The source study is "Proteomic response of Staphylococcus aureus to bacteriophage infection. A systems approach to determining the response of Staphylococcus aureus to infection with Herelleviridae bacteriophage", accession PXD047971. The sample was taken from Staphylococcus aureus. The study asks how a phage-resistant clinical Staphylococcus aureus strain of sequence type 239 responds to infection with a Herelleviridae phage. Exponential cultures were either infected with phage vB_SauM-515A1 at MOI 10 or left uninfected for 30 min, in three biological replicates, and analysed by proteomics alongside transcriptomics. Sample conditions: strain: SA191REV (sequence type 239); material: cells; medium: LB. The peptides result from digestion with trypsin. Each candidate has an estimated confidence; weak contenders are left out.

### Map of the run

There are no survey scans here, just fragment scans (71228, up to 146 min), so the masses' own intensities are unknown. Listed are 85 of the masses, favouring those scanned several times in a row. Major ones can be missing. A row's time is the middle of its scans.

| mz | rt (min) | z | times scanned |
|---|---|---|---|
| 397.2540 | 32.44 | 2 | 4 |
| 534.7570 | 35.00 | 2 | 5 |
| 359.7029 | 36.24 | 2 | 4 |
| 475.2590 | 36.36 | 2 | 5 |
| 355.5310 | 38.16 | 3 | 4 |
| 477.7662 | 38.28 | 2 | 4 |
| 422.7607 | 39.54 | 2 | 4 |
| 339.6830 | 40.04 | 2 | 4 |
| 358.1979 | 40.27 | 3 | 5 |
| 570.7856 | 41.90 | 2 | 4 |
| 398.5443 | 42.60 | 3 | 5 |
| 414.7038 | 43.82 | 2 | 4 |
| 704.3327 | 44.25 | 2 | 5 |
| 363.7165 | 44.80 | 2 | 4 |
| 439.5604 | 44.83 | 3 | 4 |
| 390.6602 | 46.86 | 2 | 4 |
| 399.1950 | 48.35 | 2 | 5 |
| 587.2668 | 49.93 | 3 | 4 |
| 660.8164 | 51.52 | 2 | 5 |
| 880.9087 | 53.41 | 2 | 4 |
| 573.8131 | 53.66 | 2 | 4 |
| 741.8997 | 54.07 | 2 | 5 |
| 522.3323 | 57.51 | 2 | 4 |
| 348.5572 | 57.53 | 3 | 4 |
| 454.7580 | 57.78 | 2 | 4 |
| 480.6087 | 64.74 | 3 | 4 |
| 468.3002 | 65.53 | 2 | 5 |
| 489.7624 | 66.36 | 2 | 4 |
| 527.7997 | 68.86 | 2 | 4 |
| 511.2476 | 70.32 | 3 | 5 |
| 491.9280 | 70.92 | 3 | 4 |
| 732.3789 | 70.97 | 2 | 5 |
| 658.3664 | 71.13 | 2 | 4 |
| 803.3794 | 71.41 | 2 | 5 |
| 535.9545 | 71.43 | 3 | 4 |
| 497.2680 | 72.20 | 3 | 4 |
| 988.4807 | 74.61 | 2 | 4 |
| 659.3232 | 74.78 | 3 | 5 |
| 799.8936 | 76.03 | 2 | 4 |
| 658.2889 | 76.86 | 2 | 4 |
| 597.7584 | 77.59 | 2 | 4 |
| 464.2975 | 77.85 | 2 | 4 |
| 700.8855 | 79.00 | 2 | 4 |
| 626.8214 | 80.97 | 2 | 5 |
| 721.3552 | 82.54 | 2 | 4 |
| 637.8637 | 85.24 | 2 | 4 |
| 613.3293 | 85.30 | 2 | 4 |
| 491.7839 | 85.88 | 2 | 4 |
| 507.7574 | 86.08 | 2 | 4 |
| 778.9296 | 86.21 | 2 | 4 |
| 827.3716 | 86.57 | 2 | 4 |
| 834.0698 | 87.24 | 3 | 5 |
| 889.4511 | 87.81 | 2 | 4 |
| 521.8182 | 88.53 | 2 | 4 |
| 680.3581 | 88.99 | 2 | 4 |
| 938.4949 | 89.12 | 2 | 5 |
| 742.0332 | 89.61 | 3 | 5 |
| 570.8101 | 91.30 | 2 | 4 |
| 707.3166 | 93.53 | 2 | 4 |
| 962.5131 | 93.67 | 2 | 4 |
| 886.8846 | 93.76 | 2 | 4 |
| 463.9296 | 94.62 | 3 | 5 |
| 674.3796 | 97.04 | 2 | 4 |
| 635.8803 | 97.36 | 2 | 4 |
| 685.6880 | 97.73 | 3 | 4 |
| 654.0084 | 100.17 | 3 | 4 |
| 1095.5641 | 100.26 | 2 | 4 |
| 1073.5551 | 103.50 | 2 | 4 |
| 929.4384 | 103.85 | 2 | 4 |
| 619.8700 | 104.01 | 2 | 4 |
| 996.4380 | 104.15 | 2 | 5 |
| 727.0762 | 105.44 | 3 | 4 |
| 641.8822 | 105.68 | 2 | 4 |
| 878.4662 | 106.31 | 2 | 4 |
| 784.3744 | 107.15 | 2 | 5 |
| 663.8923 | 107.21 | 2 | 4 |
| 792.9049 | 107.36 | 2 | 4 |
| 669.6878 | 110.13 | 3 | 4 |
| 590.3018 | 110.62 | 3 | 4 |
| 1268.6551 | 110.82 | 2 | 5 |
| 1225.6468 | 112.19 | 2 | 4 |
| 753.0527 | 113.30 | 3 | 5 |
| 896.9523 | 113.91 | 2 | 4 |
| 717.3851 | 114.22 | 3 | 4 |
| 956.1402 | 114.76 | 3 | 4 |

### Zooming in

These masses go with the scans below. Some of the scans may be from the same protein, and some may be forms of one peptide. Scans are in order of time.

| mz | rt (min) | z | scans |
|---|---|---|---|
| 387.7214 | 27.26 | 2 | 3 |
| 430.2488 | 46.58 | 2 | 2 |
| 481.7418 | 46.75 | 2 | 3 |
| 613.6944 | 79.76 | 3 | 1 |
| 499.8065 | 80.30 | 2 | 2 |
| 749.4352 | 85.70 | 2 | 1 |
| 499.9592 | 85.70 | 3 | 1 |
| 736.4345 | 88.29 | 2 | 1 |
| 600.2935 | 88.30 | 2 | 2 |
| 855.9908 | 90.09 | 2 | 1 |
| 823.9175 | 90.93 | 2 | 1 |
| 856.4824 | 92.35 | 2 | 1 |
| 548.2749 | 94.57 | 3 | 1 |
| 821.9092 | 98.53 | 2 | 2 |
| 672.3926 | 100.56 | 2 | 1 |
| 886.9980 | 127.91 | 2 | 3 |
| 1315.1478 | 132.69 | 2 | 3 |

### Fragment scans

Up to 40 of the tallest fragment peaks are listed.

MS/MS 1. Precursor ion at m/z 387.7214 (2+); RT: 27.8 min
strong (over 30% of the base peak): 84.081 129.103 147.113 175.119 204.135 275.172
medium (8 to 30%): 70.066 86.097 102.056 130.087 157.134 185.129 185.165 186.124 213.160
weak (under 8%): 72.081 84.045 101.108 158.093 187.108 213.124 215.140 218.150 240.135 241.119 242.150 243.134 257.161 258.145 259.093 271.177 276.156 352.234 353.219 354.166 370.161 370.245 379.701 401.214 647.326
What each peak is:
- y(1)+ +K, 147.113
- y(2)+ +A, 218.150
- b(2)+ +KE, 258.145
- y(1)-H2O+, 129.103
- y(1)-NH3+, 130.087
- b(2)-H2O+, 240.135
- b(2)-NH3+, 241.119
- a(1)+, 101.108
- imm P, 70.066
- imm E-H2O, 84.045
- imm K-NH3, 84.081
- imm E, 102.056
Leading candidate: KETTPAK, 60%; else other, 40%

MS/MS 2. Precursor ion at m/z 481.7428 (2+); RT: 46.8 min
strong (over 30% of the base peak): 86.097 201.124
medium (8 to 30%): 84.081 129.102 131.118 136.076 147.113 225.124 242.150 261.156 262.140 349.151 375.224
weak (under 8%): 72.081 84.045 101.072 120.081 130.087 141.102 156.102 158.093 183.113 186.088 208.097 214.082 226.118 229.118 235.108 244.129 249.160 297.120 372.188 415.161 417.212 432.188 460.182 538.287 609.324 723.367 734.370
What each peak is:
- y(1)+ +K, 147.113
- y(2)+ +N, 261.156
- y(7)+, 734.370
- b(2)+ +DL, 229.118
- y(1)-H2O+, 129.102
- y(1)-NH3+, 130.087
- y(2)-NH3+, 244.129
- y(3)-H2O+, 372.188
- a(2)+, 201.124
- imm E-H2O, 84.045
- imm K-NH3, 84.081
- imm L/I, 86.097
Leading candidate: DLGSSIENK, 90%
Source protein: Hypoxanthine-guanine phosphoribosyltransferase (hpt, P65827)

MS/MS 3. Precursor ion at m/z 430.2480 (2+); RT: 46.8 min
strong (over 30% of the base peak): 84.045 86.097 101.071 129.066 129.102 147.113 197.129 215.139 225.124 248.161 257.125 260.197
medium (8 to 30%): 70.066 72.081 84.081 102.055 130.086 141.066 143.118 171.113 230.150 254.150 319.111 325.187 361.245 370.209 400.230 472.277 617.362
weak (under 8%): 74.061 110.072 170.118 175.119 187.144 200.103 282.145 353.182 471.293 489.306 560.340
What each peak is:
- y(1)+ +K, 147.113
- y(2)+ +T, 248.161
- y(3)+ +L, 361.245
- y(4)+ +Q, 489.306
- y(5)+ +A, 560.340
- y(6)+ +G, 617.362
- y(1)-H2O+, 129.102
- y(1)-NH3+, 130.086
- y(2)-H2O+, 230.150
- y(4)-H2O+, 471.293
- y(4)-NH3+, 472.277
- b(2)-H2O+, 225.124
- b(3)-H2O+, 282.145
- b(4)-H2O+, 353.182
- a(1)+, 102.055
- a(2)+, 215.139
- int(GA), 129.066
- int(LG-CO), 143.118
- int(LG), 171.113
- int(AQ), 200.103
- int(GAQ), 257.125
- int(LGAQ), 370.209
- imm T, 74.061
- imm E-H2O, 84.045
- imm K-NH3, 84.081
- imm L/I, 86.097
- imm Q, 101.071
Leading candidate: ELGAQLTK, 98%
Source protein: Hypoxanthine-guanine phosphoribosyltransferase (hpt, P65827)

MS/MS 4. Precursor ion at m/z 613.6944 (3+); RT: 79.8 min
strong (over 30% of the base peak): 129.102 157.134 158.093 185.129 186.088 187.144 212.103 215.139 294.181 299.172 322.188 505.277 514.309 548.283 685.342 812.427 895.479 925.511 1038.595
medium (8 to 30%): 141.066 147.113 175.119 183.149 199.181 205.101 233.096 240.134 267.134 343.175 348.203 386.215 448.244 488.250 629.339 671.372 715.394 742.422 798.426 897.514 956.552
What each peak is:
- y(1)+ +R, 175.119
- y(3)+ +PN, 386.215
- y(4)+ +K, 514.309
- y(5)+ +D, 629.339
- y(6)+ +L, 742.422
- y(8)+ +TL, 956.552
- b(6)+, 671.372
- y(1)-NH3+, 158.093
- y(9)-NH3+, 1038.595
Leading candidate: KVNSLEIVTLLDKPNR, 90%
Source protein: Hypoxanthine-guanine phosphoribosyltransferase (hpt, P65827)
Further peaks fit a co-eluting peptide: LAFPLHPEFR, charge 2, m/z 613.84; its peaks: b(2)+ 185.129, y(2)+ 322.188, y(4)+ 548.283, y(5)+ 685.342, y(6)+ 798.426, y(7)+ 895.479

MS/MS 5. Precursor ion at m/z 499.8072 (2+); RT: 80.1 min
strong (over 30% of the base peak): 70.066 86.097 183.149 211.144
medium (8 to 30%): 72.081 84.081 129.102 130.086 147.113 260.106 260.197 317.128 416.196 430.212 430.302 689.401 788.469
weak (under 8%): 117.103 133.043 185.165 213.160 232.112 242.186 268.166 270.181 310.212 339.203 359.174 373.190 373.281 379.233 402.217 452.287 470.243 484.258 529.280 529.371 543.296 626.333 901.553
What each peak is:
- y(1)+ +K, 147.113
- y(2)+ +L, 260.197
- y(3)+ +I, 373.281
- y(4)+ +G, 430.302
- y(5)+ +V, 529.371
- y(6)+ +C(cam), 689.401
- y(7)+ +V, 788.469
- y(8)+ +L, 901.553
- b(2)+ +PL, 211.144
- b(3)+ +V, 310.212
- b(4)+ +C(cam), 470.243
- b(6)+ +VG, 626.333
- y(1)-H2O+, 129.102
- y(1)-NH3+, 130.086
- y(2)-H2O+, 242.186
- a(2)+, 183.149
- int(LV-CO), 185.165
- int(LV), 213.160
- int(VC(cam)-CO), 232.112
- int(VC(cam)), 260.106
- int(VGI), 270.181
- int(C(cam)VG), 317.128
- int(VC(cam)V), 359.174
- int(LVC(cam)), 373.190
- int(VC(cam)VG), 416.196
- int(C(cam)VGI), 430.212
- imm P, 70.066
- imm V, 72.081
- imm K-NH3, 84.081
- imm L/I, 86.097
- imm C(cam), 133.043
Leading candidate: PLVC(cam)VGILK, 99%
Source protein: Hypoxanthine-guanine phosphoribosyltransferase (hpt, P65827)

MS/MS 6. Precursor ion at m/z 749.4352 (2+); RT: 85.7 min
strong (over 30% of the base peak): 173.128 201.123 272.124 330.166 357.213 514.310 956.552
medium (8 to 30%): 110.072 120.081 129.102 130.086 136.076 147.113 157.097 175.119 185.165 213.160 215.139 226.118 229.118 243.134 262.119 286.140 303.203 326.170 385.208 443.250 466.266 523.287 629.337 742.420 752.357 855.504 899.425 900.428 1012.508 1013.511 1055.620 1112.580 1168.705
Compared with scan 4, this peptide measures about 341.21 Da lighter. Shared peaks include that scan's y(1)+, y(4)+, y(5)+, y(6)+ and y(8)+. Shifted by that mass: scan 4's b(6)+ to 330.166 (b(3)+ here).
What each peak is:
- y(1)+ +R, 175.119
- y(4)+ +KPN, 514.310
- y(5)+ +D, 629.337
- y(6)+ +L, 742.420
- y(7)+ +L, 855.504
- y(8)+ +T, 956.552
- y(9)+ +V, 1055.620
- y(10)+ +I, 1168.705
- b(2)+ +SL, 201.123
- b(3)+ +E, 330.166
- b(4)+ +I, 443.250
- a(2)+, 173.128
- int(IV-CO), 185.165
- int(IV), 213.160
- int(TL), 215.139
- int(LD), 229.118
- int(LE), 243.134
- int(LDK), 357.213
Leading candidate: SLEIVTLLDKPNR, 99%
Source protein: Hypoxanthine-guanine phosphoribosyltransferase (hpt, P65827)

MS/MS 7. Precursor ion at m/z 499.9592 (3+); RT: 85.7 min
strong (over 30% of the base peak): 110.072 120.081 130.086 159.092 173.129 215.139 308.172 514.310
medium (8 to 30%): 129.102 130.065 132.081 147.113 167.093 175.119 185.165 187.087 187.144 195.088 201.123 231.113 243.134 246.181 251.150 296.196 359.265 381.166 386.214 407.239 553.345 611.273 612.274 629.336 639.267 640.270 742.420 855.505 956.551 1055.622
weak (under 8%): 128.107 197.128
The same neutral mass as scan 6, in a different charge state and at about the same time. Recurring here: scan 6's b(2)+, y(1)+, y(4)+, y(5)+, y(6)+, y(7)+, y(8)+ and y(9)+.
What each peak is:
- y(1)+ +R, 175.119
- y(3)+ +PN, 386.214
- y(4)+ +K, 514.310
- y(5)+ +D, 629.336
- y(6)+ +L, 742.420
- y(7)+ +L, 855.505
- y(8)+ +T, 956.551
- y(9)+ +V, 1055.622
- b(2)+ +SL, 201.123
- a(2)+, 173.129
Leading candidate: SLEIVTLLDKPNR, 99%
Source protein: Hypoxanthine-guanine phosphoribosyltransferase (hpt, P65827)

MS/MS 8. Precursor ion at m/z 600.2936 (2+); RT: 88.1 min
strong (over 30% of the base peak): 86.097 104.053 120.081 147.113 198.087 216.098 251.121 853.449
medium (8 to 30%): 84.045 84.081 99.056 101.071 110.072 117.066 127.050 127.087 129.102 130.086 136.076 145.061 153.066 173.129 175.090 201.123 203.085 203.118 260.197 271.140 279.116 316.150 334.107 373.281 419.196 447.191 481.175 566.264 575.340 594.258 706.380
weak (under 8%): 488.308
What each peak is:
- y(1)+ +K, 147.113
- y(2)+ +I, 260.197
- y(3)+ +L, 373.281
- y(4)+ +D, 488.308
- y(5)+ +S, 575.340
- y(6)+ +M, 706.380
- y(7)+ +F, 853.449
- b(2)+ +GS, 145.061
- b(3)+ +A, 216.098
- y(1)-H2O+, 129.102
- y(1)-NH3+, 130.086
- b(2)-H2O+, 127.050
- b(3)-H2O+, 198.087
- a(2)+, 117.066
- int(AM-CO), 175.090
- int(AM), 203.085
- int(MF-CO), 251.121
- int(MF), 279.116
- int(SDL), 316.150
- int(MSD), 334.107
- int(MSDL), 447.191
- int(FMSD), 481.175
- imm K-NH3, 84.081
- imm L/I, 86.097
- imm M, 104.053
- imm F, 120.081
Leading candidate: GSAMFMSDLIK, 99%
Source protein: Hypoxanthine-guanine phosphoribosyltransferase (hpt, P65827)

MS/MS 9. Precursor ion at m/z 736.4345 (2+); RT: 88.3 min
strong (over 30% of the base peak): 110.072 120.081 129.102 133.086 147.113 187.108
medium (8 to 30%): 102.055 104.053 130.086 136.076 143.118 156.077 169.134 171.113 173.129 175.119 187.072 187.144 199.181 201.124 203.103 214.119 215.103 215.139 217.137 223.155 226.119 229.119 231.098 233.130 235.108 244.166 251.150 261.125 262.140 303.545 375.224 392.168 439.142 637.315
What each peak is:
- y(1)+ +K, 147.113
- y(2)+ +D, 262.140
- y(3)+ +L, 375.224
- y(1)-H2O+, 129.102
- y(1)-NH3+, 130.086
- imm E, 102.055
Leading candidate: KVNSLEIVTLLDK, 55%; else other, 45%
Source protein: Hypoxanthine-guanine phosphoribosyltransferase (hpt, P65827), if the peptide is right

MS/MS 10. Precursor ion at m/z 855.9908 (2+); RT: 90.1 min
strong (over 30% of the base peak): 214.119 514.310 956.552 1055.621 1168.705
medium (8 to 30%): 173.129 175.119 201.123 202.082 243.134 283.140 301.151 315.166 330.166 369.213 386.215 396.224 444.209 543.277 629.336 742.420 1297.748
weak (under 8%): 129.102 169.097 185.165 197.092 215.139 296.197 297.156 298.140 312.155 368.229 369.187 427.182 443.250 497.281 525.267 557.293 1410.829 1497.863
Compared with scan 4, this peptide measures about 128.09 Da lighter. Shared peaks include scan 4's y(1)+, y(3)+, y(4)+, y(5)+, y(6)+ and y(8)+. Moved by the same mass: that scan's b(6)+ to 543.277 (b(5)+ here).
What each peak is:
- y(1)+ +R, 175.119
- y(3)+ +PN, 386.215
- y(4)+ +K, 514.310
- y(5)+ +D, 629.336
- y(6)+ +L, 742.420
- y(8)+ +TL, 956.552
- y(9)+ +V, 1055.621
- y(10)+ +I, 1168.705
- y(11)+ +E, 1297.748
- y(12)+ +L, 1410.829
- y(13)+ +S, 1497.863
- b(2)+ +VN, 214.119
- b(3)+ +S, 301.151
- b(5)+ +LE, 543.277
- y(3)-NH3+, 369.187
- y(4)-NH3+, 497.281
- b(2)-NH3+, 197.092
- b(3)-H2O+, 283.140
- b(4)-H2O+, 396.224
- b(5)-H2O+, 525.267
- int(SL-CO), 173.129
- int(SL), 201.123
- int(NS), 202.082
- int(TL), 215.139
- int(LE), 243.134
- int(NSL-H2O), 297.156
- int(SLE-H2O), 312.155
- int(NSL), 315.166
- int(SLE), 330.166
- int(SLEI), 443.250
- int(NSLE), 444.209
Leading candidate: VNSLEIVTLLDKPNR, 99%
Source protein: Hypoxanthine-guanine phosphoribosyltransferase (hpt, P65827)

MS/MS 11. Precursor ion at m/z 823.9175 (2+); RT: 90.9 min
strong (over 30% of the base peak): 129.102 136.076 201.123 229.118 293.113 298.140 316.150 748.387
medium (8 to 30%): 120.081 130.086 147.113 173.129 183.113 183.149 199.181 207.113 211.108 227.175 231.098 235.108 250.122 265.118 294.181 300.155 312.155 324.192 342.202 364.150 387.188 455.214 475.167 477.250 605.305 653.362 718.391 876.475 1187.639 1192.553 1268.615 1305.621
What each peak is:
- y(1)+ +K, 147.113
- y(2)+ +C, 250.122
- y(4)+ +NI, 477.250
- y(5)+ +Q, 605.305
- y(6)+ +I, 718.391
- y(10)+, 1192.553
- b(2)+ +EV, 229.118
- b(3)+ +L, 342.202
- y(1)-H2O+, 129.102
- y(1)-NH3+, 130.086
- b(2)-H2O+, 211.108
- b(3)-H2O+, 324.192
- a(2)+, 201.123
- int(TEED), 475.167
Leading candidate: EVLLTEEDIQNICK, 99%
Source protein: Hypoxanthine-guanine phosphoribosyltransferase (hpt, P65827)

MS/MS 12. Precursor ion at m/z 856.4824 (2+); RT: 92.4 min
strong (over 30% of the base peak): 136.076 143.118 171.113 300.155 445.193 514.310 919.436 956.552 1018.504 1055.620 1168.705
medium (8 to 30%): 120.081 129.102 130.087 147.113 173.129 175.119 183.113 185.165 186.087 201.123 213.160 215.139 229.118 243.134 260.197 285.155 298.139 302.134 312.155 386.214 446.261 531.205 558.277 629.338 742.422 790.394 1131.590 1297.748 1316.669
Against scan 10, the neutral mass is about 0.98 Da heavier. The peaks in common include that scan's y(3)+, y(4)+, y(5)+, y(6)+, y(8)+, y(9)+, y(10)+ and y(11)+. Shifted by that mass: scan 10's b(3)+ to 302.134.
What each peak is:
- y(1)+ +R, 175.119
- y(3)+ +PN, 386.214
- y(4)+ +K, 514.310
- y(5)+ +D, 629.338
- y(6)+ +L, 742.422
- y(8)+ +TL, 956.552
- y(9)+ +V, 1055.620
- y(10)+ +I, 1168.705
- y(11)+ +E, 1297.748
- b(3)+ +VN(deam)S, 302.134
- int(N(deam)SLE), 445.193
Leading candidate: VN(deam)SLEIVTLLDKPNR, 98%
Source protein: Hypoxanthine-guanine phosphoribosyltransferase (hpt, P65827)

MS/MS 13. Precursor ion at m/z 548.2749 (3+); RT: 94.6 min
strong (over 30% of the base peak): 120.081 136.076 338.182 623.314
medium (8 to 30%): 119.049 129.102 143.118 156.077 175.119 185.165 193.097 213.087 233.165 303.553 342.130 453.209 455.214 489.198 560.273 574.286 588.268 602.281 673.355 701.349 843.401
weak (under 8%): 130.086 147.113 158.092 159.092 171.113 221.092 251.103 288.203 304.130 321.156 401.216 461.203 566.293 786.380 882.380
What each peak is:
- y(1)+ +R, 175.119
- y(2)+ +Y, 338.182
- y(3)+ +D, 453.209
- y(4)+ +L, 566.293
- y(5)+ +G, 623.314
- y(6)+ +Y, 786.380
- y(7)+ +G, 843.401
- b(4)+, 455.214
- b(5)+ +F, 602.281
- b(6)+ +V, 701.349
- y(1)-NH3+, 158.092
- y(2)-NH3+, 321.156
- a(5)+, 574.286
- a(6)+, 673.355
- int(GL-CO), 143.118
- int(GL), 171.113
- int(GY-CO), 193.097
- int(PD), 213.087
- int(GY), 221.092
- int(PDE), 342.130
- int(PDEF), 489.198
- int(PDEFV), 588.268
- imm F, 120.081
- imm Y, 136.076
Leading candidate: IPDEFVVGYGLDYR, 99%
Source protein: Hypoxanthine-guanine phosphoribosyltransferase (hpt, P65827)

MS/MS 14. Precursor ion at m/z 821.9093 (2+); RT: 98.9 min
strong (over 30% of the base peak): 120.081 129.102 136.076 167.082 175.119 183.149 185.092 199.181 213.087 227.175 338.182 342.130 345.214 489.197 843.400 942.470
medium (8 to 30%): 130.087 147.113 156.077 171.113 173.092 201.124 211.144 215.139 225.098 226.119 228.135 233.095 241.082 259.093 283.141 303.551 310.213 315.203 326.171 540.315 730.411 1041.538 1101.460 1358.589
Same neutral mass as scan 13, at another charge, but 4 min later. The peaks in common include scan 13's y(1)+, y(2)+ and y(7)+.
What each peak is:
- y(1)+ +R, 175.119
- y(2)+ +Y, 338.182
- y(7)+, 843.400
- y(8)+ +V, 942.470
- y(9)+ +V, 1041.538
- b(2)+ +IP, 211.144
- b(3)+ +D, 326.171
- a(2)+, 183.149
- int(PDE), 342.130
- int(PDEF), 489.197
- imm F, 120.081
- imm Y, 136.076
Leading candidate: IPDEFVVGYGLDYR, 99%
Source protein: Hypoxanthine-guanine phosphoribosyltransferase (hpt, P65827)

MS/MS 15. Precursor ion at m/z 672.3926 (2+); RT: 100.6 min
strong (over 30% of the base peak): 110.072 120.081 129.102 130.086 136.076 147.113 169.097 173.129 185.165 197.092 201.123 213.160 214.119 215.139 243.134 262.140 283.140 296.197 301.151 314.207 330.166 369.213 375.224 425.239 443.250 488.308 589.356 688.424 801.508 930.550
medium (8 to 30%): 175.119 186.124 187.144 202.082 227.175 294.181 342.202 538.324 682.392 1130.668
Relative to scan 10, the neutral mass is about 367.20 Da lighter. Shared peaks include scan 10's b(2)+ and b(3)+. Moved by the same mass: that scan's y(4)+ to 147.113 (y(1)+ here), y(5)+ to 262.140 (y(2)+ here), y(6)+ to 375.224 (y(3)+ here), y(8)+ to 589.356 (y(5)+ here), y(9)+ to 688.424 (y(6)+ here).
What each peak is:
- y(1)+ +K, 147.113
- y(2)+ +D, 262.140
- y(3)+ +L, 375.224
- y(4)+ +L, 488.308
- y(5)+ +T, 589.356
- y(6)+ +V, 688.424
- y(7)+ +I, 801.508
- y(8)+ +E, 930.550
- y(10)+ +SL, 1130.668
- b(2)+ +VN, 214.119
- b(3)+ +S, 301.151
- y(1)-H2O+, 129.102
- y(1)-NH3+, 130.086
- b(2)-NH3+, 197.092
- b(3)-H2O+, 283.140
- a(2)+, 186.124
- int(SL-CO), 173.129
- int(IV-CO), 185.165
- int(TL-CO), 187.144
- int(SL), 201.123
- int(NS), 202.082
- int(IV), 213.160
- int(TL), 215.139
- int(LL), 227.175
- int(LE), 243.134
- int(IVT-H2O), 296.197
- int(IVT), 314.207
- int(SLE), 330.166
- int(EIV), 342.202
- int(SLEI), 443.250
Leading candidate: VNSLEIVTLLDK, 99%
Source protein: Hypoxanthine-guanine phosphoribosyltransferase (hpt, P65827)

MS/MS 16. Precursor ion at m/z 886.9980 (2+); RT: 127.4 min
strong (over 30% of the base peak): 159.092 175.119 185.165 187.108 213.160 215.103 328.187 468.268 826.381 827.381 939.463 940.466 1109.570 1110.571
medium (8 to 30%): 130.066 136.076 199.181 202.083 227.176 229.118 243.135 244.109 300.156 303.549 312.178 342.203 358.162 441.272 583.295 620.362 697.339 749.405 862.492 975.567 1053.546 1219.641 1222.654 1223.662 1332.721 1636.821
What each peak is:
- y(6)+, 620.362
- y(7)+ +E, 749.405
- y(8)+ +L, 862.492
- y(9)+ +I, 975.567
- y(11)+ +ED, 1219.641
- y(12)+ +I, 1332.721
- b(2)+ +DV, 215.103
- b(3)+ +L, 328.187
- b(4)+ +I, 441.272
- a(2)+, 187.108
- int(DIL), 342.203
- int(IED), 358.162
Leading candidate: DVLIIEDILETGTTLK, 99%
Source protein: Hypoxanthine-guanine phosphoribosyltransferase (hpt, P65827)

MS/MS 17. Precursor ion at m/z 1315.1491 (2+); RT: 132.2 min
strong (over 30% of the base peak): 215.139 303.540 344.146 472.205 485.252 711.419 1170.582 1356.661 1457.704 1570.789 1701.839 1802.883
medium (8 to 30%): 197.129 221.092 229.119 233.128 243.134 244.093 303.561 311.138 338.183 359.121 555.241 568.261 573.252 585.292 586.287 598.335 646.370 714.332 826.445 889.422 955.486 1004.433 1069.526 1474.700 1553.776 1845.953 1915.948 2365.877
What each peak is: no ion series assigned
Leading candidate: no reliable match

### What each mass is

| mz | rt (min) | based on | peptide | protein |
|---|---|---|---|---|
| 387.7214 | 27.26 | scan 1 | KETTPAK (uncertain) | - |
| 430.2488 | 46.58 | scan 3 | ELGAQLTK | hpt |
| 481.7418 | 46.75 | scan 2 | DLGSSIENK | hpt |
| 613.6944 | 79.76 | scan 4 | KVNSLEIVTLLDKPNR | hpt |
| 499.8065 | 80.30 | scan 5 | PLVC(cam)VGILK | hpt |
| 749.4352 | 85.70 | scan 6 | SLEIVTLLDKPNR | hpt |
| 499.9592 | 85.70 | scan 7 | SLEIVTLLDKPNR | hpt |
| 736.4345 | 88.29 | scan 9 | KVNSLEIVTLLDK (uncertain) | hpt, if the peptide is right |
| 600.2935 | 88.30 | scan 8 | GSAMFMSDLIK | hpt |
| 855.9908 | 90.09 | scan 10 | VNSLEIVTLLDKPNR | hpt |
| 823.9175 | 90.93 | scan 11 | EVLLTEEDIQNICK | hpt |
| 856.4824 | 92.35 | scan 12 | VN(deam)SLEIVTLLDKPNR | hpt |
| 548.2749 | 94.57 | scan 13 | IPDEFVVGYGLDYR | hpt |
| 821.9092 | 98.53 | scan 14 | IPDEFVVGYGLDYR | hpt |
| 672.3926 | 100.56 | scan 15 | VNSLEIVTLLDK | hpt |
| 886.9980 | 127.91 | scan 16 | DVLIIEDILETGTTLK | hpt |
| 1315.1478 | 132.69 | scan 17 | unassigned | - |

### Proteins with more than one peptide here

- Scans 2, 3, 4, 5, 6, 7, 8, 10, 11, 12, 13, 14, 15 and 16: 11 peptides of Hypoxanthine-guanine phosphoribosyltransferase (hpt, P65827). These scans cover residues 7-28, 34-53, 84-108, 118-133 and 147-160 of its 179 residues. Scan 9 may belong here too.